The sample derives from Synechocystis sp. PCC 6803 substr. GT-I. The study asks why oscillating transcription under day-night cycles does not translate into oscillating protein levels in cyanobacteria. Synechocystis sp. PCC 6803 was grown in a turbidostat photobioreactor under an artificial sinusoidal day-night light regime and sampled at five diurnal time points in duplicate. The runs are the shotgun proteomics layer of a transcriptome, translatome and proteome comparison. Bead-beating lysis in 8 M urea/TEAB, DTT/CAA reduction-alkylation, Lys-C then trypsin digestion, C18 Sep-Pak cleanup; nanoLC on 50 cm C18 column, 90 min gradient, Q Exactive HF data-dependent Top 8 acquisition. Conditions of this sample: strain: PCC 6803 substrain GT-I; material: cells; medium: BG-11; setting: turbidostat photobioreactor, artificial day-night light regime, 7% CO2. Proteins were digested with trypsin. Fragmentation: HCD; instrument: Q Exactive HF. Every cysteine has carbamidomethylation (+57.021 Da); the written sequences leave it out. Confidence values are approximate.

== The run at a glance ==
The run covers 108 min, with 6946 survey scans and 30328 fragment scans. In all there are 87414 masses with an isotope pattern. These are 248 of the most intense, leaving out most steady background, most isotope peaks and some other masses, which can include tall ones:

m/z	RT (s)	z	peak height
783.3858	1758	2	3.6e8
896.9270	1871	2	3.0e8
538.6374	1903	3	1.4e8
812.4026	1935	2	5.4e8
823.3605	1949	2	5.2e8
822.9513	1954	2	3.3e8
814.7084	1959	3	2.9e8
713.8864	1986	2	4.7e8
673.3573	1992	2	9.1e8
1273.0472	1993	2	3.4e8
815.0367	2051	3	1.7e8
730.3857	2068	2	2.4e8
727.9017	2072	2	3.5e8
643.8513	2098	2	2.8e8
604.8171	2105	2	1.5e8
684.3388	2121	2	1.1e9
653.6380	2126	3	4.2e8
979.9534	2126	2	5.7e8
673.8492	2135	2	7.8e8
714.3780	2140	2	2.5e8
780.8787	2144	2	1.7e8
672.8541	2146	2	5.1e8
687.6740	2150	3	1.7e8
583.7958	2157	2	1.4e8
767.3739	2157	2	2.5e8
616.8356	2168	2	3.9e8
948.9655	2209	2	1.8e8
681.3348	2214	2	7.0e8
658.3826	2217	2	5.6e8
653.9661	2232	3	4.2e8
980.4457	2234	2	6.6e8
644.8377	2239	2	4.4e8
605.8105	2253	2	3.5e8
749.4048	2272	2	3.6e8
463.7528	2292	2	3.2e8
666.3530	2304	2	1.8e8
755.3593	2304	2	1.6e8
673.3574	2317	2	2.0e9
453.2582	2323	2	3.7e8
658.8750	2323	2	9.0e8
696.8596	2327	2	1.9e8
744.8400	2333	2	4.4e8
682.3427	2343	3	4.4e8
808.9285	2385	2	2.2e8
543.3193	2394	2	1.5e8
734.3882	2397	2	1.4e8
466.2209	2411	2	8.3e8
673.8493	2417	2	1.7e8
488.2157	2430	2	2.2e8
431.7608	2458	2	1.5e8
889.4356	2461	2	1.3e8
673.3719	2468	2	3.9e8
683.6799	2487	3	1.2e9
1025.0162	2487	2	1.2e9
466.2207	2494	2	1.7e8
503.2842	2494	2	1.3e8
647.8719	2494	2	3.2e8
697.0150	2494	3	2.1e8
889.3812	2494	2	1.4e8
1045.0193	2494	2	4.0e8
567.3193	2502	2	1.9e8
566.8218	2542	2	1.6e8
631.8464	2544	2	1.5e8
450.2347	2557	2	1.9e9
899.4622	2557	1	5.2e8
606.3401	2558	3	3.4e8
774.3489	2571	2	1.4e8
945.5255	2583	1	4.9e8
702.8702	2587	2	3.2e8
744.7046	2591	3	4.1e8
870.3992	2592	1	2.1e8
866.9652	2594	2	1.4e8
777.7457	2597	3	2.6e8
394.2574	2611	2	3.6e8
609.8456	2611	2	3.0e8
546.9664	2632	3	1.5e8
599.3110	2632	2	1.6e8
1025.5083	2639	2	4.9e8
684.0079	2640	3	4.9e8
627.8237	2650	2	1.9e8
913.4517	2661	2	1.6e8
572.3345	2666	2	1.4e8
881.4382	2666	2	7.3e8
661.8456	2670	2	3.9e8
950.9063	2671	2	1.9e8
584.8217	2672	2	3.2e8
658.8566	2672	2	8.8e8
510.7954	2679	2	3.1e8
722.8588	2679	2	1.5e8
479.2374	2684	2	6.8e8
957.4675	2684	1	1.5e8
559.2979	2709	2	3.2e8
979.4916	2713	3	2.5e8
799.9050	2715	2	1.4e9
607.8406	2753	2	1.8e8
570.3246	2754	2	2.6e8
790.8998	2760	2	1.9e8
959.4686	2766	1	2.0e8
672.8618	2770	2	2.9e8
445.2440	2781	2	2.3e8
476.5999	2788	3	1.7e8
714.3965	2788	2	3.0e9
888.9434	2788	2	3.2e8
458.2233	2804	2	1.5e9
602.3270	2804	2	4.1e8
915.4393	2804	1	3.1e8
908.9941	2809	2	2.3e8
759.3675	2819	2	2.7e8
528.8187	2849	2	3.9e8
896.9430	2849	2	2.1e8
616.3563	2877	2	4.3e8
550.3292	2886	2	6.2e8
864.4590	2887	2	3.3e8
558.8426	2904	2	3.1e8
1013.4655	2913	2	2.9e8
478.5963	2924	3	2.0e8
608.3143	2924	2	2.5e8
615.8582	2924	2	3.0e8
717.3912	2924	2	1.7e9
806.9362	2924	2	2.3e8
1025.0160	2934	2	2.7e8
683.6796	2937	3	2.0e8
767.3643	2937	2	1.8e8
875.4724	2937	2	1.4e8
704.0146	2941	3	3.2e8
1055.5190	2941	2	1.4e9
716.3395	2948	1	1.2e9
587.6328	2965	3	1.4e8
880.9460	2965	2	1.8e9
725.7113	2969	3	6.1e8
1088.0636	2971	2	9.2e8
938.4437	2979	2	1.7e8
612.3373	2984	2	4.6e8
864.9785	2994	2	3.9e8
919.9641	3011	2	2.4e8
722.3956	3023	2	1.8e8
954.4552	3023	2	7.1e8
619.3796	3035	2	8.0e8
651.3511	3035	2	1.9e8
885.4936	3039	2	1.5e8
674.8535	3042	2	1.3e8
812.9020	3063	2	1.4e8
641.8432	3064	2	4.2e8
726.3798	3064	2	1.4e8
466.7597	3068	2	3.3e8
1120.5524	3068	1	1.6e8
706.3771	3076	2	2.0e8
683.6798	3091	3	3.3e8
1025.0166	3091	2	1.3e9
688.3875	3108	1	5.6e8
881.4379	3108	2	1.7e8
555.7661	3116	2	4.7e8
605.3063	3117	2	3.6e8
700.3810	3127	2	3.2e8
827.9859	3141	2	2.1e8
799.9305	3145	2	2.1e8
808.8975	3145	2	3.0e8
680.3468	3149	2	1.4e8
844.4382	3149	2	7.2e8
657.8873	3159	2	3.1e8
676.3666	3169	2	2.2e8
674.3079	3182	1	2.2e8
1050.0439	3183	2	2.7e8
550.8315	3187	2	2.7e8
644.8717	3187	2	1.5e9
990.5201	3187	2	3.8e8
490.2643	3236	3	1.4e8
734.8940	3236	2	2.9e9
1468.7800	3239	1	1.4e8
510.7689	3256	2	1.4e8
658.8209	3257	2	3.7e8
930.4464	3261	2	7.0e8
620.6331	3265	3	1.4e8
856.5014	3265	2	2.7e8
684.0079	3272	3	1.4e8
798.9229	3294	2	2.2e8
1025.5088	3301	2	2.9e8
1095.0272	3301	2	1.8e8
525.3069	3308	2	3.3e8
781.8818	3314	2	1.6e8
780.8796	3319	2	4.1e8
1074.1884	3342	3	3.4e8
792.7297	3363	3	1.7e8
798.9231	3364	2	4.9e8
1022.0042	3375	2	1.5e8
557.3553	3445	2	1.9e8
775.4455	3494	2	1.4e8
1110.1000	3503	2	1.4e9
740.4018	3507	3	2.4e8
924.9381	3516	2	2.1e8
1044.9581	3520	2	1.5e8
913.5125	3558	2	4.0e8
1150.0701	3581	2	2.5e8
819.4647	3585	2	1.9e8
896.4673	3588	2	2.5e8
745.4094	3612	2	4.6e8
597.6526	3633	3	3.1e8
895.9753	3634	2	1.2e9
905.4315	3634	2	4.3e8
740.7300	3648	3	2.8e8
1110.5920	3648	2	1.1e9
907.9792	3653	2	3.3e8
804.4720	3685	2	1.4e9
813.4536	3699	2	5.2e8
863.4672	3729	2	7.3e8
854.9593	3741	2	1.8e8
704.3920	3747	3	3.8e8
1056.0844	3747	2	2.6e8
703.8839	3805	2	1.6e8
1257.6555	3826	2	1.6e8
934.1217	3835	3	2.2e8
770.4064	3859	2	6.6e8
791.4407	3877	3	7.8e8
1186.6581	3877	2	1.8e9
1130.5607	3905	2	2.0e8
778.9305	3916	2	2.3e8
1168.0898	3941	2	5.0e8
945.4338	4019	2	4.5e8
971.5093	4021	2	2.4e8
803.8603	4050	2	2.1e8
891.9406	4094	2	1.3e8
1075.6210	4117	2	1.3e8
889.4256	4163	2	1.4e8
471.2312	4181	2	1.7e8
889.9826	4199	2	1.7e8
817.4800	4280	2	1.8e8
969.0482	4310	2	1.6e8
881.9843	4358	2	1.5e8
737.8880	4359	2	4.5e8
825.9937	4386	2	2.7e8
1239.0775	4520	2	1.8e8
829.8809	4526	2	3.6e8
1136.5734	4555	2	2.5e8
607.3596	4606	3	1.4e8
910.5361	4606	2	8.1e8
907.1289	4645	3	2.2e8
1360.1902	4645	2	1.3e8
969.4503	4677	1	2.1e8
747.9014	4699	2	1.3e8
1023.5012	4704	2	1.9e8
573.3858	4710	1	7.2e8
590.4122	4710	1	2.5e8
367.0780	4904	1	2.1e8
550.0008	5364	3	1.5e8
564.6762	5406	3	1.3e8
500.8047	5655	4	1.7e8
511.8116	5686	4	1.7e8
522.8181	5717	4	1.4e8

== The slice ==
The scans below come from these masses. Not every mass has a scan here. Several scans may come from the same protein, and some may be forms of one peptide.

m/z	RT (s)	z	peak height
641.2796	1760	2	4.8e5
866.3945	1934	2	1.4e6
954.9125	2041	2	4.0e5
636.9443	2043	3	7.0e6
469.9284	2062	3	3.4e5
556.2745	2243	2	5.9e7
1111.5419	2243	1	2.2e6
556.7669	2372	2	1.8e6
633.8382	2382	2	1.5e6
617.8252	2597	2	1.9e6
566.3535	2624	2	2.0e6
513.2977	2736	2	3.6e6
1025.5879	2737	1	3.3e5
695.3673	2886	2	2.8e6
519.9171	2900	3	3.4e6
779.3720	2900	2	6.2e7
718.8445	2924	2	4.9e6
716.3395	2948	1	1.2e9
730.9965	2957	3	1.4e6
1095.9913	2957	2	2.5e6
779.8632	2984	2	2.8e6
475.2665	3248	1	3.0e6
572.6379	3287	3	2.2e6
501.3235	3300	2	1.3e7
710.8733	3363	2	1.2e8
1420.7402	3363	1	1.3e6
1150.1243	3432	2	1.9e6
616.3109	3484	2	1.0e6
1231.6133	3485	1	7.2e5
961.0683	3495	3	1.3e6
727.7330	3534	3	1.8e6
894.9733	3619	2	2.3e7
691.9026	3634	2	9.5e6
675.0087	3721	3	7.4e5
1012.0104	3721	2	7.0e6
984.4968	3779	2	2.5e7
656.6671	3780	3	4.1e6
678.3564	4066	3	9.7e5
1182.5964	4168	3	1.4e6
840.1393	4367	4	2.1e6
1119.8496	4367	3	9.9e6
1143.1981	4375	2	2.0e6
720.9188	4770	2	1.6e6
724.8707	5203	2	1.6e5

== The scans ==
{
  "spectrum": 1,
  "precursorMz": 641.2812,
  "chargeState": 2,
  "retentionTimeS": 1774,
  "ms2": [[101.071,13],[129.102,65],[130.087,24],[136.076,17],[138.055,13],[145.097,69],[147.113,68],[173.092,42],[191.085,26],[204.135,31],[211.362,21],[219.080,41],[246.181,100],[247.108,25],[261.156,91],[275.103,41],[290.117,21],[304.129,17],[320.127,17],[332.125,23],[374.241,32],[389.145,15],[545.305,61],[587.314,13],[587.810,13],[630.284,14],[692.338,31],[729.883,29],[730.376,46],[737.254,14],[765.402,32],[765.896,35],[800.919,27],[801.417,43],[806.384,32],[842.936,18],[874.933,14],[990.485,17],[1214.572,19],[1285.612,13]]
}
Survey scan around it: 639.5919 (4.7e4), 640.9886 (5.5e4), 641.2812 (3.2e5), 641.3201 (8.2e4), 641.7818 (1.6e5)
Peak annotations: y1 147.113, y2 204.135, y3 261.156, y4 374.241, y6 545.305, y7 692.338, y8 806.384, b2 275.103, b3 332.125, b4 389.145, b7 737.254, y1-H2O 129.102, y1-NH3 130.087, a2 247.108, a3 304.129, Imm-Q 101.071, Imm-Y 136.076
Call: (-17.03)-QYGGSNM(+15.99)GNLGGK
Estimated probability: 0.99
Protein: 1,4-alpha-glucan branching enzyme GlgB (glgB, P52981)

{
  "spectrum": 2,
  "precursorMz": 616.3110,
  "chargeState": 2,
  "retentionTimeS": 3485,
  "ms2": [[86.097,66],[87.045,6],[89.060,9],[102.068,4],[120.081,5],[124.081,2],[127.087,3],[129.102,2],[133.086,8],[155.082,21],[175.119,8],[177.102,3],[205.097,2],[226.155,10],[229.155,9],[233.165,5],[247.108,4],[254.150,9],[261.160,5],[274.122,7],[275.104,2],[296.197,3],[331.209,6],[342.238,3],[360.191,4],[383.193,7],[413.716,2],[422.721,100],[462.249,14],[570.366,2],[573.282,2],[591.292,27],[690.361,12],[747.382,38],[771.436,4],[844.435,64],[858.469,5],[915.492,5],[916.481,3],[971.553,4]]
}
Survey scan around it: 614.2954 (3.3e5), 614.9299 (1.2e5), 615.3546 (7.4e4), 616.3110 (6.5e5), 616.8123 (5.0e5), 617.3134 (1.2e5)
Peak annotations: y1 175.119, y3 331.209, y4 462.249, y5 591.292, y6 690.361, y7 747.382, y8 844.435, y8++ 422.721, b2 275.104, y5-H2O 573.282, y8-H2O++ 413.716, a2 247.108, a3 360.191, int(PG-CO) 127.087, int(PG) 155.082, int(PGV) 254.150, int(PGVE) 383.193, Imm-L/I 86.097
Call: (-17.03)-QYIPGVEMGVR
Estimated probability: 0.99
Protein: Elongation factor G-like protein (sll0830, Q55421)

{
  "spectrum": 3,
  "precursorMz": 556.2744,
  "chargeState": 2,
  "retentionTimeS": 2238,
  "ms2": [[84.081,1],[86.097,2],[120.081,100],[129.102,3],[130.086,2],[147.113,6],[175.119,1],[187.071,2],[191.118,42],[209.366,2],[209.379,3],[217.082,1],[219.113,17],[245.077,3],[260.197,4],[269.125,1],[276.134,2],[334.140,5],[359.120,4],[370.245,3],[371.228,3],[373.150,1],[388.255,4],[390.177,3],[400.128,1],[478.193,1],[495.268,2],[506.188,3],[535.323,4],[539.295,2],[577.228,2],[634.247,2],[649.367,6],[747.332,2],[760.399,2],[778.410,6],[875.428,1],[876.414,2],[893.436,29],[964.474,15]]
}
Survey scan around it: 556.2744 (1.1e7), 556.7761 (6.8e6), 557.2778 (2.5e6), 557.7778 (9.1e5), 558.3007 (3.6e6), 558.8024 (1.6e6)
Peak annotations: y1 147.113, y2 260.197, y3 388.255, y4 535.323, y5 649.367, y6 778.410, y7 893.436, y8 964.474, b2 219.113, b3 334.140, b5 577.228, y1-H2O 129.102, y1-NH3 130.086, y3-H2O 370.245, y3-NH3 371.228, y6-H2O 760.399, y7-H2O 875.428, y7-NH3 876.414, a2 191.118, int(AD) 187.071, int(DE-CO) 217.082, int(DE) 245.077, int(FQ) 276.134, int(DEN) 359.120, int(NFQ) 390.177, int(DENF) 506.188, Imm-K-NH3 84.081, Imm-L/I 86.097, Imm-F 120.081
Call: FADENFQLK
Estimated probability: 0.99
Protein: Peptidyl-prolyl cis-trans isomerase slr1251 (slr1251, P73789)

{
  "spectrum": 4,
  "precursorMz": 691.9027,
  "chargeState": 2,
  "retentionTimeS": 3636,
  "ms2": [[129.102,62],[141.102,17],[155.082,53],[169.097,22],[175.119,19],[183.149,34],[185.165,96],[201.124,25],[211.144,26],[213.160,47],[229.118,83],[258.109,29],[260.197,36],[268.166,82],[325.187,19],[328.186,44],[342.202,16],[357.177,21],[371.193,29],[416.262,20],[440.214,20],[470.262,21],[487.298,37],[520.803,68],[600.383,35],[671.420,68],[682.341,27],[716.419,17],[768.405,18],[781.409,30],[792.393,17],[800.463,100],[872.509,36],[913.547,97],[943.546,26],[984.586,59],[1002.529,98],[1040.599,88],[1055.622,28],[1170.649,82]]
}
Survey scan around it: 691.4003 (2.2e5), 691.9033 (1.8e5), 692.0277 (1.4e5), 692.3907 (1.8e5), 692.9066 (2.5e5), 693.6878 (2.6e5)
Peak annotations: y1 175.119, y4 416.262, y5 487.298, y6 600.383, y7 671.420, y8 800.463, y9 913.547, y10 984.586, y11 1055.622, y12 1170.649, b2 213.160, b3 328.186, b5 470.262, a2 185.165, int(LD-CO) 201.124, int(LD) 229.118, int(DAA) 258.109, int(LDAA) 371.193
Call: VLDAALEAIAAGIR
Estimated probability: 0.99
Protein: Succinyl-CoA synthetase (sucD, P74286)

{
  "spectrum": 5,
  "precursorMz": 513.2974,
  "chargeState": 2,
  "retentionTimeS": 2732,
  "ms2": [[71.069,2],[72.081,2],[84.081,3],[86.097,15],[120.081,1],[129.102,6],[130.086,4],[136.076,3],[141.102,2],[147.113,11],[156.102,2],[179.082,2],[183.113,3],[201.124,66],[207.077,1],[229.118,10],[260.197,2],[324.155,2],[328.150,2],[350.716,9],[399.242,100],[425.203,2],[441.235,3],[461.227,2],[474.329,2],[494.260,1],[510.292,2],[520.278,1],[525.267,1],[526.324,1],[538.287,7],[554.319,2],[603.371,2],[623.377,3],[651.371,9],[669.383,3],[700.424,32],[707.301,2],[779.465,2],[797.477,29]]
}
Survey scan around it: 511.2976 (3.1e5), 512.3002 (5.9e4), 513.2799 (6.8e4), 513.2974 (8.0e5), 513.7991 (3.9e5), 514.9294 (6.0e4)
Peak annotations: y1 147.113, y2 260.197, y4 474.329, y5 603.371, y6 700.424, y6++ 350.716, y7 797.477, y7++ 399.242, b2 229.118, y1-H2O 129.102, y1-NH3 130.086, y7-H2O 779.465, a2 201.124, int(PPE) 324.155, int(PET) 328.150, int(PPET) 425.203, int(PETL) 441.235, int(PPETL) 538.287, int(PETLL) 554.319, int(PPETLL) 651.371, Imm-K-NH3 84.081, Imm-L/I 86.097
Call: DLPPETLLK
Estimated probability: 0.99
Protein: NADH-glutamate synthase small subunit (gltD, P72762)

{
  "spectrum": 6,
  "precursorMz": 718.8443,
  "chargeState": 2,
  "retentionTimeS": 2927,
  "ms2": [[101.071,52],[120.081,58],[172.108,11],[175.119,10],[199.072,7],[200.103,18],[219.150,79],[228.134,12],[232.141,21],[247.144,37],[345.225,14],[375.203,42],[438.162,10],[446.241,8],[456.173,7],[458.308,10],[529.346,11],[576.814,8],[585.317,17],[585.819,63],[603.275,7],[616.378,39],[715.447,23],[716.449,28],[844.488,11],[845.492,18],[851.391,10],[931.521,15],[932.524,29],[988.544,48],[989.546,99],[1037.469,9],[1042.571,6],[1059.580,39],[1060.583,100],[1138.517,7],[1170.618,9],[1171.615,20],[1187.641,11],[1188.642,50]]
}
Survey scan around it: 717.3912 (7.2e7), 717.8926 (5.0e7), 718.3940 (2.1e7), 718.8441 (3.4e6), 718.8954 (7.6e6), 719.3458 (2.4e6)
Peak annotations: y1 175.119, y5 603.275, y7 851.391, y8 1037.469, y9 1138.517, a2 101.071, Imm-F 120.081
Call: AGGLTWFTPSEDR
Estimated probability: 0.90
Protein: ATP-dependent zinc metalloprotease FtsH 3 (ftsH3, P72991)
Probably co-isolated: FVQAGSEVSALLGR (2+, m/z 717.39): y2 232.141, b2 247.144, y3 345.225, b3 375.203, b4 446.241, y4 458.308, y5 529.346, y6 616.378, y7 715.447, y8 844.488, y9 931.521, y10 988.544, y11 1059.580, y12 1187.641

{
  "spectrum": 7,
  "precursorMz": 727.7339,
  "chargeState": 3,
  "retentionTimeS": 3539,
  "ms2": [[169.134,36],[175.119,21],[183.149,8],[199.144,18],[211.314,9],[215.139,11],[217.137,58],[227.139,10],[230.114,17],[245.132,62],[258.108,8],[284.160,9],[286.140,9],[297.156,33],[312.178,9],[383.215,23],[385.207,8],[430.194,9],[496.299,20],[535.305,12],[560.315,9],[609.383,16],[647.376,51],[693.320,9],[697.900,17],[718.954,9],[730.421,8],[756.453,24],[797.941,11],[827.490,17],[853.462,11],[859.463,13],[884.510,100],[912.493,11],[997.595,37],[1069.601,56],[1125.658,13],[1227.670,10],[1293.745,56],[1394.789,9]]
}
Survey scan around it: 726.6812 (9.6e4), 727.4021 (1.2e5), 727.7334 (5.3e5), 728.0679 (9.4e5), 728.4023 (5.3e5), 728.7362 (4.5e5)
Peak annotations: y1 175.119, y2 312.178, y3 383.215, y4 496.299, y5 609.383, y6 756.453, y7 827.490, y8 884.510, y9 997.595, y10 1125.658, y12 1293.745, y12++ 647.376, y13 1394.789, y13++ 697.900, y15++ 797.941, y17++ 912.493, b2 245.132, y16-NH3++ 853.462, a2 217.137, int(LT) 215.139, int(TQ) 230.114, int(QE) 258.108, int(PAQ) 297.156, int(TQEA) 430.194
Call: LMLTQEATPAQIGAFLIAHR
Estimated probability: 0.99
Protein: Sll1634 protein (sll1634, P73453)

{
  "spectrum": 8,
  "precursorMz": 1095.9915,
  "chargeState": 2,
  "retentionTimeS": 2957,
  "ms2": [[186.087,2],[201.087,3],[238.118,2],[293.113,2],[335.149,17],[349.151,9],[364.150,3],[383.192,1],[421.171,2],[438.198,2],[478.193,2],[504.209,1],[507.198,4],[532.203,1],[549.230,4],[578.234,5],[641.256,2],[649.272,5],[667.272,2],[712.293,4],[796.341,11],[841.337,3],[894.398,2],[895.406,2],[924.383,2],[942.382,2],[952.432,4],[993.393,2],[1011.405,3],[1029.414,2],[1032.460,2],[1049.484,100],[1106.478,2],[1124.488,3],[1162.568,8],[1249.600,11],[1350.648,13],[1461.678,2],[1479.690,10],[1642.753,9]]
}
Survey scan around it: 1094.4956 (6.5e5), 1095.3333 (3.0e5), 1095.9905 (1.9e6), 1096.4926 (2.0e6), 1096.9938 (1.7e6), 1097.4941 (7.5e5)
Peak annotations: y2 335.149, y4 507.198, y5 578.234, y6 649.272, y7 796.341, y8 895.406, y9 952.432, y10 1049.484, y11 1162.568, y12 1249.600, y13 1350.648, y14 1479.690, y15 1642.753, b2 201.087, b3 364.150, b4 421.171, b5 549.230, b6 712.293, b7 841.337, b8 942.382, b9 1029.414, y10-NH3 1032.460, y14-H2O 1461.678, b5-NH3 532.203, b9-H2O 1011.405, b10-H2O 1124.488, int(GQ) 186.087, int(EY) 293.113, int(YGQ) 349.151, int(EYGQ) 478.193
Call: AEYGQYETSIPGVFAAGDCR
Estimated probability: 0.99
Protein: NADH-glutamate synthase small subunit (gltD, P72762)

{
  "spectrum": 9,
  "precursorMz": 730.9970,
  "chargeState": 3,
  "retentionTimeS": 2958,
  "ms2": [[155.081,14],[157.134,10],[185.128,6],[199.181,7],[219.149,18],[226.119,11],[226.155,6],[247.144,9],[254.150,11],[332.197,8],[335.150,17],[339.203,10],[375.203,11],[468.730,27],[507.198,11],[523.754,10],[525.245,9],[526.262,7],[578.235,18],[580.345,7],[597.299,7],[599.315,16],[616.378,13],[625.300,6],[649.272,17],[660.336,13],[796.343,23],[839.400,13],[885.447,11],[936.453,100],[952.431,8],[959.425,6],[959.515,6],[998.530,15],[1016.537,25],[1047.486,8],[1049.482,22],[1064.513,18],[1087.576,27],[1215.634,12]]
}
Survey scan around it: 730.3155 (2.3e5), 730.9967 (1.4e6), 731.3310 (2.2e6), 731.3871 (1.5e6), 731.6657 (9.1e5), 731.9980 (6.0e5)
Same neutral mass as scan 8, in a different charge state and at about the same time. Recurring here: scan 8's y2, y4, y5, y6, y7, y9 and y10.
Peak annotations: y2 335.150, y4 507.198, y5 578.235, y6 649.272, y7 796.343, y9 952.431, y10 1049.482, y10++ 525.245, y12++ 625.300, int(PGV) 254.150, int(GVFA) 375.203
Call: AEYGQYETSIPGVFAAGDCR
Estimated probability: 0.90
Protein: NADH-glutamate synthase small subunit (gltD, P72762)

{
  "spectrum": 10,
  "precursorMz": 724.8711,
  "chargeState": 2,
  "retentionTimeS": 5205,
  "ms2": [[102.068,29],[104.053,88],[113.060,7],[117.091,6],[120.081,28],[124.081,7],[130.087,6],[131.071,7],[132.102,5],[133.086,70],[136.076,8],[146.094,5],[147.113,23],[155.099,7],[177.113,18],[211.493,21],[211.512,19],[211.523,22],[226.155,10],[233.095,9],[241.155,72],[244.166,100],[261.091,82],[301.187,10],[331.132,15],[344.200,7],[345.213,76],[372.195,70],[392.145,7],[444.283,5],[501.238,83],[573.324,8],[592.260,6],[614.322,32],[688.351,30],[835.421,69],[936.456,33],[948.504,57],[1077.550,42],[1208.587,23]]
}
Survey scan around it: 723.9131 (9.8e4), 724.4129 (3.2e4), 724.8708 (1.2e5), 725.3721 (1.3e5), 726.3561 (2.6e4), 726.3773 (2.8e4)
Peak annotations: y1 147.113, y2 244.166, y3 345.213, y4 444.283, y5 573.324, y6 688.351, y7 835.421, y8 948.504, y9 1077.550, y10 1208.587, b2 241.155, b3 372.195, b4 501.238, b5 614.322, y1-NH3 130.087, y2-H2O 226.155, a3 344.200, int(ME-CO) 233.095, int(ME) 261.091, int(FDE) 392.145, Imm-M 104.053, Imm-F 120.081
Call: (+27.99)-IVMELFDEVTPK
Estimated probability: 0.90
Protein: Peptidyl-prolyl cis-trans isomerase slr1251 (slr1251, P73789)

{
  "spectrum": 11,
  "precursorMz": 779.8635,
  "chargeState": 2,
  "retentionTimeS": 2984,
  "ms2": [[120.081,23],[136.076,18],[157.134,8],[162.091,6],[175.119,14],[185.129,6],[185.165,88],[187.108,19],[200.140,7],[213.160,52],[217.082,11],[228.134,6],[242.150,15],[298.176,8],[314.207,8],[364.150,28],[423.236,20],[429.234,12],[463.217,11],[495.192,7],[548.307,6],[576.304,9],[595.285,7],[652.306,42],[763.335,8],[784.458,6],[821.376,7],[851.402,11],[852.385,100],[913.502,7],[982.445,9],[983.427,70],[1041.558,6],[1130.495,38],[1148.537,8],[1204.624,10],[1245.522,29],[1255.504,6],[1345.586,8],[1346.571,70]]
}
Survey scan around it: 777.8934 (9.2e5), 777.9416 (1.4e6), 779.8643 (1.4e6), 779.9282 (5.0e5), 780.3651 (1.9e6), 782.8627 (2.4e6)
Peak annotations: y1 175.119, y3 423.236, y5 595.285, y6 652.306, y8 852.385, y9 983.427, y10 1130.495, y11 1245.522, y12 1346.571, b2 213.160, b3 314.207, b4 429.234, b5 576.304, y7-H2O 763.335, a2 185.165, a5 548.307, int(TD) 217.082, int(TDF) 364.150, int(TDFM) 495.192, Imm-F 120.081
Call: VITDFMAQ(+0.98)GGDFTR
Estimated probability: 0.95
Protein: Peptidyl-prolyl cis-trans isomerase slr1251 (slr1251, P73789)

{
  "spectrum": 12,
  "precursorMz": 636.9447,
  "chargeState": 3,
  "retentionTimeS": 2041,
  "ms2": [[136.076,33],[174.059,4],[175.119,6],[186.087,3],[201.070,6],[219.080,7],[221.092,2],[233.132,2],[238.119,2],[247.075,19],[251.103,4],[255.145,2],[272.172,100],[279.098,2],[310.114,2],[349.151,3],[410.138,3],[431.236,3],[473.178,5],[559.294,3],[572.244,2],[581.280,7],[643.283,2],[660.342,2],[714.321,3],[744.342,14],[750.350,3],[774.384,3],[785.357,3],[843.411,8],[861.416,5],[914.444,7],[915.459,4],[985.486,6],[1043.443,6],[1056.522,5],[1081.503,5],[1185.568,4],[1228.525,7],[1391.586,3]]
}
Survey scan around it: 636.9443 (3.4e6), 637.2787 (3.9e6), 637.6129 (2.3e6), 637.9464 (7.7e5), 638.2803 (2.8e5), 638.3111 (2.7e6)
Peak annotations: y1 175.119, y2 272.172, y5 581.280, y6 744.342, y7 843.411, y8 914.444, y9 985.486, y10 1056.522, y11 1185.568, y14++ 750.350, b2 247.075, b3 410.138, y2-NH3 255.145, a2 219.080, int(GQ) 186.087, int(YG) 221.092, int(DY-CO) 251.103, int(DY) 279.098, int(GHD) 310.114, int(YGQ) 349.151, int(YGHD) 473.178, Imm-Y 136.076
Call: MDYGQEEAAAVYGHDPR
Estimated probability: 0.99
Protein: NADH-glutamate synthase small subunit (gltD, P72762)

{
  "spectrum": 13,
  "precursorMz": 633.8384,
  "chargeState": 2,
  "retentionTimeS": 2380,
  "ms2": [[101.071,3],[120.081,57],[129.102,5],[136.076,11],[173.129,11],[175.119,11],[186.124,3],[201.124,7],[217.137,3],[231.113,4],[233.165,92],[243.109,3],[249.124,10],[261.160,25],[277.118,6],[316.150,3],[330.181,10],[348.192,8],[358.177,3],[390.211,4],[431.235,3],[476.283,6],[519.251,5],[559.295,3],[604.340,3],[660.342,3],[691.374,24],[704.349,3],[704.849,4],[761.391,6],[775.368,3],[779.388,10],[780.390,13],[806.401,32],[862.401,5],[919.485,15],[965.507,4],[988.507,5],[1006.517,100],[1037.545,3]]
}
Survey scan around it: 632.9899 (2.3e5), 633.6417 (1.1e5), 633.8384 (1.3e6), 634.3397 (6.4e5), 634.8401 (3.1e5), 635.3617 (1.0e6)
Peak annotations: y1 175.119, y4 476.283, y5 604.340, y6 691.374, y7 806.401, y8 919.485, y9 1006.517, b2 261.160, b3 348.192, y9-H2O 988.507, b3-H2O 330.181, a2 233.165, int(IS-CO) 173.129, int(IS) 201.124, int(SLD) 316.150, Imm-Q 101.071, Imm-F 120.081
Call: FISLDSQSTIR
Estimated probability: 0.99
Protein: Probable RuBisCO transcriptional regulator (rbcR, P73123)

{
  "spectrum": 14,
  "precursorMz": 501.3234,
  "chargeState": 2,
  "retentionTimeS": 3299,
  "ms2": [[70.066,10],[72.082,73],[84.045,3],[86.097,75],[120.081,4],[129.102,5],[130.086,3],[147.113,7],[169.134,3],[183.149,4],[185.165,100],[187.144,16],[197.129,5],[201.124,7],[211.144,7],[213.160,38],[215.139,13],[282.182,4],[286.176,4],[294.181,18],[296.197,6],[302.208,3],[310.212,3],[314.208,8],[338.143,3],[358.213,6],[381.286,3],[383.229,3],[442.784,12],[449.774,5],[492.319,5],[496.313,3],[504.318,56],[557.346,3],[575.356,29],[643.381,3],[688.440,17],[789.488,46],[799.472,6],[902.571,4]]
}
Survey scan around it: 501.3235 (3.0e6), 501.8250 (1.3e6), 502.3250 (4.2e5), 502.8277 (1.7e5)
Peak annotations: y1 147.113, y2 294.181, y4 504.318, y5 575.356, y6 688.440, y7 789.488, y8 902.571, b2 213.160, b3 314.208, y1-H2O 129.102, y1-NH3 130.086, y8-H2O++ 442.784, b3-H2O 296.197, a2 185.165, parent-H2O++ 492.319, int(PL-CO) 183.149, int(LT-CO) 187.144, int(LT-H2O) 197.129, int(PL) 211.144, int(LT) 215.139, int(LAP) 282.182, int(TLA) 286.176, int(PLF) 358.213, int(TLAP) 383.229, Imm-P 70.066, Imm-V 72.082, Imm-L/I 86.097, Imm-F 120.081
Call: VLTLAPLFK
Estimated probability: 0.99
Protein: Elongation factor G-like protein (sll0830, Q55421)

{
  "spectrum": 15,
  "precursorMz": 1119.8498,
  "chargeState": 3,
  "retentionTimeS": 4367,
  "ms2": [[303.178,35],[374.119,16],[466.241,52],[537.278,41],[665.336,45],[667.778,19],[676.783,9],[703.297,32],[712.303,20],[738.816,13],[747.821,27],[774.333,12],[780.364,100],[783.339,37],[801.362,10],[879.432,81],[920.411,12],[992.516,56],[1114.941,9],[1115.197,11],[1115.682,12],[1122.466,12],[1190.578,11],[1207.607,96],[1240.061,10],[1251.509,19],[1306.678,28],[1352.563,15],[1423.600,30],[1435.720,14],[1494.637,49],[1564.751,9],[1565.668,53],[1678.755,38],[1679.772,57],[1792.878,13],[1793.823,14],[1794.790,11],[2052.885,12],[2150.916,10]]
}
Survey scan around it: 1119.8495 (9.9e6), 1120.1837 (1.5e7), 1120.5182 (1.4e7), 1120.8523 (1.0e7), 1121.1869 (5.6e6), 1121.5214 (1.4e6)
Peak annotations: y2 303.178, y3 466.241, y4 537.278, y5 665.336, y6 780.364, y7 879.432, y8 992.516, y10 1207.607, y11 1306.678, y12 1435.720, y13 1564.751, y14 1679.772, y15 1792.878, b8 920.411, b10 1122.466, b11 1251.509, b12 1352.563, b12++ 676.783, b13 1423.600, b13++ 712.303, b14 1494.637, b14++ 747.821, b15 1565.668, b15++ 783.339, b16 1678.755, b20 2150.916, b23++ 1240.061, y10-NH3 1190.578, b12-H2O++ 667.778, b13-H2O++ 703.297, b14-H2O++ 738.816, b15-H2O++ 774.333, int(DEE) 374.119
Call: DIASDRDFSDETAAAIDEEVSQLVDQAYQR
Estimated probability: 0.99
Protein: ATP-dependent zinc metalloprotease FtsH 3 (ftsH3, P72991)

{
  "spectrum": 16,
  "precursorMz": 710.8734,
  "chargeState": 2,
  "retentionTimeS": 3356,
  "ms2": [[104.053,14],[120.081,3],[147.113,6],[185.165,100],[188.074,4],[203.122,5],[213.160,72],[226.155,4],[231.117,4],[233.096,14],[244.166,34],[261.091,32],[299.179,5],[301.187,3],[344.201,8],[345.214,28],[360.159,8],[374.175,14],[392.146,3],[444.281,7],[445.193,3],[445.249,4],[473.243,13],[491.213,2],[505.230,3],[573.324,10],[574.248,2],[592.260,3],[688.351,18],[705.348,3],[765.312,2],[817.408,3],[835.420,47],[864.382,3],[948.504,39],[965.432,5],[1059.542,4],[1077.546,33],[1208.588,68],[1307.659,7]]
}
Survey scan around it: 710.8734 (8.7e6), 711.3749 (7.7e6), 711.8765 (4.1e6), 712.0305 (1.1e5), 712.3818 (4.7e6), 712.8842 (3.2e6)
Against scan 10, this peptide measures about 28.00 Da lighter. The peaks in common include scan 10's y3, y4, y5, y6, y7, y8, y9 and y10. Moved by the same mass: that scan's b2 to 213.160, b3 to 344.201, b4 to 473.243.
Peak annotations: y1 147.113, y2 244.166, y3 345.214, y4 444.281, y5 573.324, y6 688.351, y7 835.420, y8 948.504, y9 1077.546, y10 1208.588, y11 1307.659, b2 213.160, b3 344.201, b4 473.243, y2-H2O 226.155, y7-H2O 817.408, y9-H2O 1059.542, a2 185.165, a4 445.249, int(VM-CO) 203.122, int(VM) 231.117, int(ME-CO) 233.096, int(ME) 261.091, int(VME) 360.159, int(MEL) 374.175, int(FDE) 392.146, int(DEVT) 445.193, int(FDEV) 491.213, int(ELFD) 505.230, Imm-M 104.053, Imm-F 120.081
Call: IVMELFDEVTPK
Estimated probability: 0.99
Protein: Peptidyl-prolyl cis-trans isomerase slr1251 (slr1251, P73789)

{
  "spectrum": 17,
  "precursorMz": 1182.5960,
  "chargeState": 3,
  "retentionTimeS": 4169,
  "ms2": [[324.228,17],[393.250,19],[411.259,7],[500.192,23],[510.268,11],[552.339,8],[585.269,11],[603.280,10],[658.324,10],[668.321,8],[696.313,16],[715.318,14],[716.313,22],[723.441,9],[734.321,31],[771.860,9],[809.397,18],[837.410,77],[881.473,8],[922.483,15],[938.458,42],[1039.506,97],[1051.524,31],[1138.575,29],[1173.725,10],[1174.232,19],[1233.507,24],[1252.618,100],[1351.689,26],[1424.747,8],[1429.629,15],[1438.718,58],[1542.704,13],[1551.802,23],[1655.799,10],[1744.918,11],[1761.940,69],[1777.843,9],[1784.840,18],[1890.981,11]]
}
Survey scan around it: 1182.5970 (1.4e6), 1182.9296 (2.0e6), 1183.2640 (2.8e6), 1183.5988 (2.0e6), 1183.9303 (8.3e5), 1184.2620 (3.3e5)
Peak annotations: y4 510.268, y7 837.410, y8 938.458, y9 1039.506, y10 1138.575, y11 1252.618, y12 1351.689, y13 1438.718, y14 1551.802, y16 1761.940, y16++ 881.473, y17 1890.981, b6 603.280, b7 734.321, b11 1233.507, b13 1429.629, b14 1542.704, b15 1655.799, b16 1784.840, y16-NH3 1744.918, b6-H2O 585.269, b7-H2O 716.313, int(PIL) 324.228, int(PILS) 411.259, int(PQCN) 500.192, int(PVLLE) 552.339, int(PQCNPV) 696.313
Call: LAMTEGMPQCNPVLLEPILSVNVTTPTEFTSR
Estimated probability: 0.99
Protein: Elongation factor G-like protein (sll0830, Q55421)

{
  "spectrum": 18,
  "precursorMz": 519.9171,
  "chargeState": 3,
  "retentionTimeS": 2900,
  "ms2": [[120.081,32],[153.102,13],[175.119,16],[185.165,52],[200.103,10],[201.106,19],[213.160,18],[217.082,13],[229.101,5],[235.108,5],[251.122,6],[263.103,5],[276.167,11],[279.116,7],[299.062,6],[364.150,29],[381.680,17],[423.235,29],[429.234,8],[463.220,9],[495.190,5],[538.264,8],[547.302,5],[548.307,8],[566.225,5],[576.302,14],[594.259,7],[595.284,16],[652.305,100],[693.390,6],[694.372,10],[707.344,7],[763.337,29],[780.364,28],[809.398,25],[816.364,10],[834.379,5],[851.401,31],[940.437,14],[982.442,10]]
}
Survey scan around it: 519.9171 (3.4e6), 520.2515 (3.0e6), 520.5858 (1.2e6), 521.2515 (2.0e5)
Compared with scan 11, this peptide measures about 0.98 Da lighter. Shared peaks include scan 11's b2, b4, b5, y1, y3, y5 and y6. Shifted by that mass: that scan's y8 to 851.401, y9 to 982.442.
Peak annotations: y1 175.119, y2 276.167, y3 423.235, y4 538.264, y5 595.284, y6 652.305, y7 780.364, y8 851.401, y9 982.442, b2 213.160, b4 429.234, b5 576.302, b6 707.344, y7-NH3 763.337, y7-H2O++ 381.680, y8-NH3 834.379, a2 185.165, a5 548.307, int(AQ) 200.103, int(TD) 217.082, int(DF-CO) 235.108, int(FM-CO) 251.122, int(DF) 263.103, int(FM) 279.116, int(TDF) 364.150, int(TDFM) 495.190, Imm-F 120.081
Call: VITDFMAQGGDFTR
Estimated probability: 0.99
Protein: Peptidyl-prolyl cis-trans isomerase slr1251 (slr1251, P73789)

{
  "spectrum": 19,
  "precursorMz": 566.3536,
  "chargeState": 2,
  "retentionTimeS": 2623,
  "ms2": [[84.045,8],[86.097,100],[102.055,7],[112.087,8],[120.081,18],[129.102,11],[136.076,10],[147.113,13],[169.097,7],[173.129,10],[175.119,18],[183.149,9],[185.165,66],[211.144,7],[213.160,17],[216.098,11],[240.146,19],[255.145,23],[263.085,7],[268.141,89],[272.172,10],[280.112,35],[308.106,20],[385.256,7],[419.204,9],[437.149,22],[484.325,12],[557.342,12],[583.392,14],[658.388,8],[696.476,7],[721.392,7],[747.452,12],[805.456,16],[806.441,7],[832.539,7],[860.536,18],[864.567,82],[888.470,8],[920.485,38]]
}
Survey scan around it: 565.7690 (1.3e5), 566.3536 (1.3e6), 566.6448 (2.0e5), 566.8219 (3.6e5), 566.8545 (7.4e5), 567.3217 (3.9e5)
Peak annotations: y1 175.119, y2 272.172, y3 385.256, y4 484.325, y5 583.392, y6 696.476, y8 864.567, b2 268.141, b7 747.452, b8 860.536, y2-NH3 255.145, b4-NH3 419.204, a1 84.045, a2 240.146, a8 832.539, int(PA) 169.097, int(LP-CO) 183.149, int(LV-CO) 185.165, int(LP) 211.144, int(LV) 213.160, Imm-L/I 86.097, Imm-R-NH3 112.087
Call: (-17.03)-QRPALVVLPR
Estimated probability: 0.99
Protein: Glycolate oxidase subunit GlcD (glcD, Q55124)

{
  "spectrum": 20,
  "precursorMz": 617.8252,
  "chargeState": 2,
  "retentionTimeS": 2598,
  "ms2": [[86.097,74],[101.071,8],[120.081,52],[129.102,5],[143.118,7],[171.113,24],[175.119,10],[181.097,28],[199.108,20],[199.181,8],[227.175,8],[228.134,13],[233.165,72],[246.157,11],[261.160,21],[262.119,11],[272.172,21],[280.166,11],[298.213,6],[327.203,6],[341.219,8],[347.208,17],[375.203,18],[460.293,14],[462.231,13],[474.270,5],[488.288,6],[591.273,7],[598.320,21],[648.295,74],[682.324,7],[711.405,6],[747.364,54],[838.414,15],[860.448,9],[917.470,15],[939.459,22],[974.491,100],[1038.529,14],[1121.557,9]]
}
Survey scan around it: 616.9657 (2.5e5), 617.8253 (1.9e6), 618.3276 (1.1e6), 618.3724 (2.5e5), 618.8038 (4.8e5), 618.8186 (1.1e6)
Peak annotations: y1 175.119, y2 246.157, y4 462.231, y5 591.273, y6 648.295, y7 747.364, y9 917.470, y10 974.491, y11 1121.557, b2 261.160, b4 375.203, b5 488.288, b9 860.448, a2 233.165, a4 347.208, a5 460.293, int(GL-CO) 143.118, int(GL) 171.113, int(GGL) 228.134, int(FGG) 262.119, int(GGLV) 327.203, Imm-L/I 86.097, Imm-F 120.081
Call: LFGGLVGESEAR
Estimated probability: 0.99
Protein: Uncharacterized AAA domain-containing protein ycf46 (ycf46, Q55174)

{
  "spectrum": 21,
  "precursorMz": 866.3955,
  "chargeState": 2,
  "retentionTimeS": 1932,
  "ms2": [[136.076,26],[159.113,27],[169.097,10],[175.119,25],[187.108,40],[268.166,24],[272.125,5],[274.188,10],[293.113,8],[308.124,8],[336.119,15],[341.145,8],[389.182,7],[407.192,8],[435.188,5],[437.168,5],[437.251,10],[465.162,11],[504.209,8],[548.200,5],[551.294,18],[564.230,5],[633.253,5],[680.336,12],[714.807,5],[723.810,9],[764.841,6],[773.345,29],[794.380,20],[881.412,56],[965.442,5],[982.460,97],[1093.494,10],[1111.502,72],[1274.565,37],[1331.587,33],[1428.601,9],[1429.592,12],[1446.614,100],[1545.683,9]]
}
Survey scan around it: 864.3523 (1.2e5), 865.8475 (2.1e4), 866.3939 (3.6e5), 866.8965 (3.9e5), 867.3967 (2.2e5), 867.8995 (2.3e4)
Peak annotations: y1 175.119, y2 274.188, y3 437.251, y4 551.294, y5 680.336, y6 794.380, y7 881.412, y8 982.460, y9 1111.502, y10 1274.565, y11 1331.587, y12 1446.614, y12++ 723.810, y13 1545.683, y13++ 773.345, b2 187.108, y8-NH3 965.442, y9-H2O 1093.494, y12-H2O 1428.601, y12-NH3 1429.592, y12-H2O++ 714.807, b2-H2O 169.097, b3-H2O 268.166, a2 159.113, int(VN(+0.98)G) 272.125, int(YE) 293.113, int(N(+0.98)GY) 336.119, int(VN(+0.98)GY) 435.188, int(N(+0.98)GYE) 465.162, Imm-Y 136.076
Call: VSVN(+0.98)GYETSNENYVR
Estimated probability: 0.99
Protein: Slr0869 protein (slr0869, P73765)

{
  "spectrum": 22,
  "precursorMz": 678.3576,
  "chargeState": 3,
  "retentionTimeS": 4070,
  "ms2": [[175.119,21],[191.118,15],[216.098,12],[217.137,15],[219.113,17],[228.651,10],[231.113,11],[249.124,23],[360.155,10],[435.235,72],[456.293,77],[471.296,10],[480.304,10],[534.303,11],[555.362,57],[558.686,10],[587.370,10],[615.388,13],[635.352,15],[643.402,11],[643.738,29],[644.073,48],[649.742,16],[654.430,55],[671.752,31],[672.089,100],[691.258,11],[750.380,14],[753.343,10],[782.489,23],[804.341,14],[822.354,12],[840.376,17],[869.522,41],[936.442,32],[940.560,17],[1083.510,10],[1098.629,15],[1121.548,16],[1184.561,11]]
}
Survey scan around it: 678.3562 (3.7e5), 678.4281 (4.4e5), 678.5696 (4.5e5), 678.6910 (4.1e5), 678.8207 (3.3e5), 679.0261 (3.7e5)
Peak annotations: y1 175.119, y4 456.293, y4++ 228.651, y5 555.362, y6 654.430, y7 782.489, y8 869.522, y9 940.560, y11 1098.629, b7 822.354, b3-H2O 360.155, b6-H2O 691.258, b7-H2O 804.341, a2 249.124, int(SQ) 216.098
Call: EFTTDDILSAASQVVPLAR
Estimated probability: 0.99
Protein: Uncharacterized AAA domain-containing protein ycf46 (ycf46, Q55174)

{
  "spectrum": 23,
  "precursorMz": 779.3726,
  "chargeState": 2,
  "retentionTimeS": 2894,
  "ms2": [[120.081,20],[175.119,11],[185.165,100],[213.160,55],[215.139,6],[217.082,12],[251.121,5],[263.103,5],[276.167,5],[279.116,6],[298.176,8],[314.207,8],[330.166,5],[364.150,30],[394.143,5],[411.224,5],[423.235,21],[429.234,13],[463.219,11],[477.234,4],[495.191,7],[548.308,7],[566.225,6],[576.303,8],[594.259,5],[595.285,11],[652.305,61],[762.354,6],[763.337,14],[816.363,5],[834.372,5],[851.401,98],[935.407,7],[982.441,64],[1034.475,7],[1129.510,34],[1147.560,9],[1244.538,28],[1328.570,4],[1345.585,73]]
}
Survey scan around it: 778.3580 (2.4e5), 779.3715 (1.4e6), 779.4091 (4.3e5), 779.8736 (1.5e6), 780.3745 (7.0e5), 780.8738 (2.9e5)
Same neutral mass as scan 18, in a different charge state and at about the same time. Recurring here: that scan's b5, y1, y2, y3, y5, y6, y8 and y9.
Peak annotations: y1 175.119, y2 276.167, y3 423.235, y5 595.285, y6 652.305, y8 851.401, y9 982.441, y10 1129.510, y11 1244.538, y12 1345.585, b2 213.160, b3 314.207, b4 429.234, b5 576.303, y7-H2O 762.354, y7-NH3 763.337, y8-NH3 834.372, y12-NH3 1328.570, b4-H2O 411.224, a2 185.165, a5 548.308, int(IT) 215.139, int(TD) 217.082, int(FM-CO) 251.121, int(DF) 263.103, int(FM) 279.116, int(ITD) 330.166, int(TDF) 364.150, int(DFM) 394.143, int(ITDF) 477.234, int(TDFM) 495.191, Imm-F 120.081
Call: VITDFMAQGGDFTR
Estimated probability: 0.99
Protein: Peptidyl-prolyl cis-trans isomerase slr1251 (slr1251, P73789)
Probably co-isolated: SPLILVTDDDNSLR (2+, m/z 779.41): b3 298.176, y8 935.407, y9 1034.475, y10 1147.560

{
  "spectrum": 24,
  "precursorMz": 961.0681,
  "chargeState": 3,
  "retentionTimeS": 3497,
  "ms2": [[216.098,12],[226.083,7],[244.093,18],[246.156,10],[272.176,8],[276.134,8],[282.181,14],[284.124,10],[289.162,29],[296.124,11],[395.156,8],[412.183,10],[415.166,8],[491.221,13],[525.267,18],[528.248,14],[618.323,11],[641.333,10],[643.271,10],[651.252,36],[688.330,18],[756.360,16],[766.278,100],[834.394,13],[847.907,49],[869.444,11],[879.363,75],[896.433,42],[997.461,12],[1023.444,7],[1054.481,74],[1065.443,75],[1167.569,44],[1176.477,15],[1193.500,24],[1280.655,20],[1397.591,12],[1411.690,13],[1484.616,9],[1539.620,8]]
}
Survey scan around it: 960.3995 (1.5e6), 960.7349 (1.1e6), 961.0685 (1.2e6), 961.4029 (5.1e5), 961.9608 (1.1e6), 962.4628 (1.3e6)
Peak annotations: y2 289.162, y4 491.221, y5 651.252, y6 766.278, y7 879.363, y8 1065.443, y9 1193.500, y11 1397.591, y12 1484.616, b2 244.093, b4 412.183, b5 525.267, b6 688.330, b14 1539.620, y9-NH3 1176.477, b2-H2O 226.083, b4-NH3 395.156, a2 216.098, int(FQ) 276.134, int(PAL) 282.181
Call: NEPALYSNDFDESGFQWIDCSDNR isolated at M+2
Estimated probability: 0.99
Protein: 1,4-alpha-glucan branching enzyme GlgB (glgB, P52981)

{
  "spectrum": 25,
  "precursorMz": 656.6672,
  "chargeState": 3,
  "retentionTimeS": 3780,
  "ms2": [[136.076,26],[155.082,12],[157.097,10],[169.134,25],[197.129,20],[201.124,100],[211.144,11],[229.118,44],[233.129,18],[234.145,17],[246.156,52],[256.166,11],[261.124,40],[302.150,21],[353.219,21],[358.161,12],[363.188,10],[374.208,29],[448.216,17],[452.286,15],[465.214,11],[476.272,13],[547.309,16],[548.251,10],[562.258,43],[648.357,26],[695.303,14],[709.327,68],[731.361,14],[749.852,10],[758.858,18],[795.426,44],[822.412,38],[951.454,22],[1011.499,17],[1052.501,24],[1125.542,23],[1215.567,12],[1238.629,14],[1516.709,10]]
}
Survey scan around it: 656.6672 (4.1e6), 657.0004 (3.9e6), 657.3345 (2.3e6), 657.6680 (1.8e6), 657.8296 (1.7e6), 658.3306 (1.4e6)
Peak annotations: y2 246.156, y4 448.216, y5 562.258, y6 709.327, y7 822.412, y8 951.454, y9 1052.501, y10 1215.567, y13 1516.709, y13++ 758.858, b2 157.097, b3 256.166, b4 353.219, b5 452.286, y13-H2O++ 749.852, int(PG) 155.082, int(VP-CO) 169.134, int(VP) 197.129, int(PGF) 302.150, int(PGFY) 465.214, int(PGFYTE) 695.303, Imm-Y 136.076
Call: VGVPVPGFYTELFNSDAR
Estimated probability: 0.99
Protein: 1,4-alpha-glucan branching enzyme GlgB (glgB, P52981)

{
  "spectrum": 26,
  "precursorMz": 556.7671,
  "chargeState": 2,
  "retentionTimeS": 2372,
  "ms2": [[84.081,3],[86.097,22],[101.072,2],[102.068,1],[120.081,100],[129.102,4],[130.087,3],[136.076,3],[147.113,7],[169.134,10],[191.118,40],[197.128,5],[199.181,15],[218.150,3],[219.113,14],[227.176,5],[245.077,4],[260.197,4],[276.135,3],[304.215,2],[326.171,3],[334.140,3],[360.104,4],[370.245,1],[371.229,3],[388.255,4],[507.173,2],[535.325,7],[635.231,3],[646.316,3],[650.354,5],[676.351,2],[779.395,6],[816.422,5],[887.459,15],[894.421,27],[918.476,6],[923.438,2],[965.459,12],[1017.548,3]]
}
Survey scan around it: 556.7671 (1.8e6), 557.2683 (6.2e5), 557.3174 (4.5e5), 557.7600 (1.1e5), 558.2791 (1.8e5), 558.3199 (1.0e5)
Relative to scan 3, this peptide measures about 0.99 Da heavier. The peaks in common include scan 3's b2, b3, y1, y2, y3 and y4. Moved by the same mass: scan 3's y5 to 650.354, y6 to 779.395, y7 to 894.421, y8 to 965.459.
Peak annotations: y1 147.113, y2 260.197, y3 388.255, y4 535.325, y5 650.354, y6 779.395, y7 894.421, y8 965.459, b2 219.113, b3 334.140, y1-H2O 129.102, y1-NH3 130.087, y3-H2O 370.245, y3-NH3 371.229, a2 191.118, int(DE) 245.077, int(FQ) 276.135, int(DEN(+0.98)) 360.104, int(DEN(+0.98)F) 507.173, Imm-K-NH3 84.081, Imm-L/I 86.097, Imm-Q 101.072, Imm-F 120.081
Call: FADEN(+0.98)FQLK
Estimated probability: 0.99
Protein: Peptidyl-prolyl cis-trans isomerase slr1251 (slr1251, P73789)

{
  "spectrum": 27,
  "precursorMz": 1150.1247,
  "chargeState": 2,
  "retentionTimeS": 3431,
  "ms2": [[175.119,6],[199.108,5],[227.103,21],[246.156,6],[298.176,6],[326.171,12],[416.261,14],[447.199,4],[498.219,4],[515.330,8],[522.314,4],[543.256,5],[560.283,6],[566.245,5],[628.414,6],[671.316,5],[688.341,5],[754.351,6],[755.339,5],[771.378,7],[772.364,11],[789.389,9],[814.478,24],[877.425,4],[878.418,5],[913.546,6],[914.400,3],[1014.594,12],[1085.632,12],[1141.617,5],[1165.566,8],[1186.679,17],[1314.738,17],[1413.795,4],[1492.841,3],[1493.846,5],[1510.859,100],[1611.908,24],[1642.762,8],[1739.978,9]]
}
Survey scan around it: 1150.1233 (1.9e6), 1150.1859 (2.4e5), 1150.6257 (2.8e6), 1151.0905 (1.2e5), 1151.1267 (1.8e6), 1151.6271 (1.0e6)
Peak annotations: y1 175.119, y2 246.156, y4 416.261, y5 515.330, y6 628.414, y8 814.478, y9 913.546, y10 1014.594, y11 1085.632, y12 1186.679, y13 1314.738, y14 1413.795, y15 1510.859, y16 1611.908, y17 1739.978, b5 560.283, b6 688.341, b7 789.389, y15-H2O 1492.841, y15-NH3 1493.846, b5-NH3 543.256, b6-NH3 671.316, b7-H2O 771.378, b7-NH3 772.364, parent-NH3++ 1141.617, int(TP) 199.108, int(TPV) 298.176, int(FGNQ) 447.199
Call: LFGNQQTPVQTATVGEIVGLAR
Estimated probability: 0.99
Protein: Elongation factor G-like protein (sll0830, Q55421)

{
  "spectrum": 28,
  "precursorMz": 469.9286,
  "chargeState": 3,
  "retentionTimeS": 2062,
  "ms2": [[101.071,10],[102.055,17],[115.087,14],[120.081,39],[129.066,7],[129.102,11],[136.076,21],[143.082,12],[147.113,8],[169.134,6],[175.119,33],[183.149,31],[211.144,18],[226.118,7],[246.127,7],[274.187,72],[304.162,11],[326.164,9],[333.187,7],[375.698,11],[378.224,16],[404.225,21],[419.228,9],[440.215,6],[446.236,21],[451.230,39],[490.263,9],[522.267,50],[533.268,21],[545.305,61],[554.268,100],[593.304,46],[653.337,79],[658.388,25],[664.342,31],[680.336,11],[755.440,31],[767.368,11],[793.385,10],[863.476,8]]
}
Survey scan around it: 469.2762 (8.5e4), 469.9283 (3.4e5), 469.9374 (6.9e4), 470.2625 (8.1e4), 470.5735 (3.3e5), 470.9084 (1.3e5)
Peak annotations: y1 175.119, y2 274.187, y4 446.236, y5 545.305, y6 658.388, y7 755.440, y7++ 378.224, b5 554.268, b6 653.337, b7++ 375.698, b8 863.476, int(PI-CO) 183.149, int(PI) 211.144
Call: NRAPDVPIVGDVR
Estimated probability: 0.99
Protein: Acetolactate synthase (ilvG, P73913)

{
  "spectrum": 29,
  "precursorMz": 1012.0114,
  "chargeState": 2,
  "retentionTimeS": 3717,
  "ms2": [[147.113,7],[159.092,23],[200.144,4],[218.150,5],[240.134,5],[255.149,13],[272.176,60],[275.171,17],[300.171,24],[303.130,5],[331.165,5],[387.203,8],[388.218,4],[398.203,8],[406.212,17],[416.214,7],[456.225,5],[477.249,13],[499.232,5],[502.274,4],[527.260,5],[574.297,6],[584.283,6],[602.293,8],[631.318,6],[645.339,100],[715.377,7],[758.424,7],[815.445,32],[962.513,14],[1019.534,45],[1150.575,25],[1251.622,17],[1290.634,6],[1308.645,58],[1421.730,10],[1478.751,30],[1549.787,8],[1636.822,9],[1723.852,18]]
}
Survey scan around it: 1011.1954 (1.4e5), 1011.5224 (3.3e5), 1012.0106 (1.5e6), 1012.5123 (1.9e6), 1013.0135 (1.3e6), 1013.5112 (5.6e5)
Peak annotations: y1 147.113, y2 218.150, y3 275.171, y4 406.212, y5 477.249, y7 645.339, y8 758.424, y9 815.445, y10 962.513, y11 1019.534, y12 1150.575, y13 1251.622, y14 1308.645, y15 1421.730, y16 1478.751, y17 1549.787, y18 1636.822, y19 1723.852, b2 300.171, b3 387.203, b6 602.293, b7 715.377, y14-H2O 1290.634, b4-H2O 456.225, b5-H2O 527.260, b6-H2O 584.283, a2 272.176, a6 574.297, int(PAA) 240.134, int(SSAG) 303.130, int(PAAMGA) 499.232, Imm-W 159.092
Call: WISSAGLGTMGFGLPAAMGAK
Estimated probability: 0.99
Protein: Acetolactate synthase (ilvG, P73913)

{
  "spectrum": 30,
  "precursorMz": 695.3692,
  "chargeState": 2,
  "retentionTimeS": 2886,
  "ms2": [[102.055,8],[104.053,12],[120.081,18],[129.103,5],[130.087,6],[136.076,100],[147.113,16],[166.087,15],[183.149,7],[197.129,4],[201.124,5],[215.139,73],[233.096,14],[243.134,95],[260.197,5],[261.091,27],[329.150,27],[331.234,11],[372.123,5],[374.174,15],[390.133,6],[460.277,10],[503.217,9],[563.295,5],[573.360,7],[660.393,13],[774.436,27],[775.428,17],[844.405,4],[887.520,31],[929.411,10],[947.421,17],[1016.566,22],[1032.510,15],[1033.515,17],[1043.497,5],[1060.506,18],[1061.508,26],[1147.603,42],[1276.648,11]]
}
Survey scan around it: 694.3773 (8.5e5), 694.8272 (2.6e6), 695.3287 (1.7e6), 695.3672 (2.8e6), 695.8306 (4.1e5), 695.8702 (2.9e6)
Peak annotations: y1 147.113, y2 260.197, y3 331.234, y4 460.277, y5 573.360, y6 660.393, y7 774.436, y8 887.520, y9 1016.566, y10 1147.603, y11 1276.648, b2 243.134, b3 374.174, b4 503.217, y1-H2O 129.103, y1-NH3 130.087, a2 215.139, int(SI) 201.124, int(EM-CO) 233.096, int(EM) 261.091, int(EME-H2O) 372.123, int(EME) 390.133, Imm-E 102.055, Imm-M 104.053
Call: IEMELNSIEAIK
Estimated probability: 0.99
Protein: Probable RuBisCO transcriptional regulator (rbcR, P73123)

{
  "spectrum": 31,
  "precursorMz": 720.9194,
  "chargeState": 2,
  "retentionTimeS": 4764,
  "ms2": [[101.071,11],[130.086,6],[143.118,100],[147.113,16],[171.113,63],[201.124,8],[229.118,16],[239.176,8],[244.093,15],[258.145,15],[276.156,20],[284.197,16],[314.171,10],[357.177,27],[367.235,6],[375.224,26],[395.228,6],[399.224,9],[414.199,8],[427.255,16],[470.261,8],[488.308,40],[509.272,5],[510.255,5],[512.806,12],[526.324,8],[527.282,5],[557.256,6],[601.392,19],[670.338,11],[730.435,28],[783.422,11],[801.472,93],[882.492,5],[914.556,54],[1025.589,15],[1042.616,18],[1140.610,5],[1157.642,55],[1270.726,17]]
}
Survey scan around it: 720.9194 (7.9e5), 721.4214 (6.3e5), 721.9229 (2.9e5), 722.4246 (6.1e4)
Peak annotations: y1 147.113, y2 276.156, y3 375.224, y4 488.308, y5 601.392, y6 730.435, y7 801.472, y8 914.556, y9 1042.616, y10 1157.642, y11 1270.726, b2 171.113, b3 284.197, b4 399.224, b5 527.282, y1-NH3 130.086, y2-H2O 258.145, y9-NH3 1025.589, y9-H2O++ 512.806, y10-NH3 1140.610, b5-H2O 509.272, b5-NH3 510.255, a2 143.118, int(LD-CO) 201.124, int(LD) 229.118, int(DQ) 244.093, int(LAE) 314.171, int(LDQ) 357.177, int(LAEI) 427.255, int(ILDQ) 470.261, Imm-Q 101.071
Call: GILDQLAEILVEK
Estimated probability: 0.99
Protein: ATP-dependent zinc metalloprotease FtsH 3 (ftsH3, P72991)

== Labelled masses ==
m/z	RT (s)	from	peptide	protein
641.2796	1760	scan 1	(-17.03)-QYGGSNM(+15.99)GNLGGK	glgB
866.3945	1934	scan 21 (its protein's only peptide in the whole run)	VSVN(+0.98)GYETSNENYVR	Slr0869 protein (P73765) (rests on one peptide)
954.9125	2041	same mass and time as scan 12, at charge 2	MDYGQEEAAAVYGHDPR	gltD
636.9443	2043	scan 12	MDYGQEEAAAVYGHDPR	gltD
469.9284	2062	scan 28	NRAPDVPIVGDVR	ilvG
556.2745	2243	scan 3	FADENFQLK	slr1251
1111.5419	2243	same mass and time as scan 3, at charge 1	FADENFQLK	slr1251
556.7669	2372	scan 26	FADEN(+0.98)FQLK	slr1251
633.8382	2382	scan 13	FISLDSQSTIR	rbcR
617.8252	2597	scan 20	LFGGLVGESEAR	ycf46
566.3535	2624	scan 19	(-17.03)-QRPALVVLPR	glcD
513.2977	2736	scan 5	DLPPETLLK	gltD
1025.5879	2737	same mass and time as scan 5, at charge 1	DLPPETLLK	gltD
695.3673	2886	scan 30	IEMELNSIEAIK	rbcR
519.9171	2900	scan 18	VITDFMAQGGDFTR	slr1251
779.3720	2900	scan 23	VITDFMAQGGDFTR	slr1251
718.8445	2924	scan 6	AGGLTWFTPSEDR	ftsH3
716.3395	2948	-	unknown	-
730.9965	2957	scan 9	AEYGQYETSIPGVFAAGDCR	gltD
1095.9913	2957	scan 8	AEYGQYETSIPGVFAAGDCR	gltD
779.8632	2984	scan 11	VITDFMAQ(+0.98)GGDFTR	slr1251
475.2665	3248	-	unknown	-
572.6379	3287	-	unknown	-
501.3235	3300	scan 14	VLTLAPLFK	sll0830
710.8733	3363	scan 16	IVMELFDEVTPK	slr1251
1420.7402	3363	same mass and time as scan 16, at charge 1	IVMELFDEVTPK	slr1251
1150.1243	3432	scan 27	LFGNQQTPVQTATVGEIVGLAR	sll0830
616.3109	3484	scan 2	(-17.03)-QYIPGVEMGVR	sll0830
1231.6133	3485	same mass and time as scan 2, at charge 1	(-17.03)-QYIPGVEMGVR	sll0830
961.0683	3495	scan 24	NEPALYSNDFDESGFQWIDCSDNR isolated at M+2	glgB
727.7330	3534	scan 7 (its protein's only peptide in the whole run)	LMLTQEATPAQIGAFLIAHR	Sll1634 protein (P73453) (rests on one peptide)
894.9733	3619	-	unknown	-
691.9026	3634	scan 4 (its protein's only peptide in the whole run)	VLDAALEAIAAGIR	sucD (rests on one peptide)
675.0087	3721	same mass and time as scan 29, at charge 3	WISSAGLGTMGFGLPAAMGAK	ilvG
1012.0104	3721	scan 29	WISSAGLGTMGFGLPAAMGAK	ilvG
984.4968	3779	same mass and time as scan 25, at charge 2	VGVPVPGFYTELFNSDAR	glgB
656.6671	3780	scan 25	VGVPVPGFYTELFNSDAR	glgB
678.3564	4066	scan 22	EFTTDDILSAASQVVPLAR	ycf46
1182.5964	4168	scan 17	LAMTEGMPQCNPVLLEPILSVNVTTPTEFTSR	sll0830
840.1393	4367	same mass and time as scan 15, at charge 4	DIASDRDFSDETAAAIDEEVSQLVDQAYQR	ftsH3
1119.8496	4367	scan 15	DIASDRDFSDETAAAIDEEVSQLVDQAYQR	ftsH3
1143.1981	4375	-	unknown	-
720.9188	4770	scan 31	GILDQLAEILVEK	ftsH3
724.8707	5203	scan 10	(+27.99)-IVMELFDEVTPK	slr1251

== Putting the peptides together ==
- Scans 1, 24 and 25: 3 peptides of 1,4-alpha-glucan branching enzyme GlgB (glgB, P52981). These scans cover residues 638-661 and 694-724 of its 770 residues.
- Scans 2, 14, 17 and 27: 4 peptides of Elongation factor G-like protein (sll0830, Q55421). These scans cover residues 112-120, 337-358, 514-524 and 564-595 of its 669 residues.
- Scans 3, 10, 11, 16, 18, 23 and 26: 3 peptides of Peptidyl-prolyl cis-trans isomerase slr1251 (slr1251, P73789). These scans cover residues 19-30, 62-75 and 89-97 of its 171 residues.
- Scans 5, 8, 9 and 12: 3 peptides of NADH-glutamate synthase small subunit (gltD, P72762). These scans cover residues 229-237, 347-363 and 444-463 of its 494 residues.
- Scans 6, 15 and 31: 3 peptides of ATP-dependent zinc metalloprotease FtsH 3 (ftsH3, P72991). These scans cover residues 451-463, 542-571 and 581-593 of its 616 residues.
- Scans 13 and 30: 2 peptides of Probable RuBisCO transcriptional regulator (rbcR, P73123). These scans cover residues 199-209 and 228-239 of its 345 residues.
- Scans 20 and 22: 2 peptides of Uncharacterized AAA domain-containing protein ycf46 (ycf46, Q55174). These scans cover residues 295-306 and 450-468 of its 499 residues.
- Scans 28 and 29: 2 peptides of Acetolactate synthase (ilvG, P73913). These scans cover residues 333-345 and 432-452 of its 621 residues.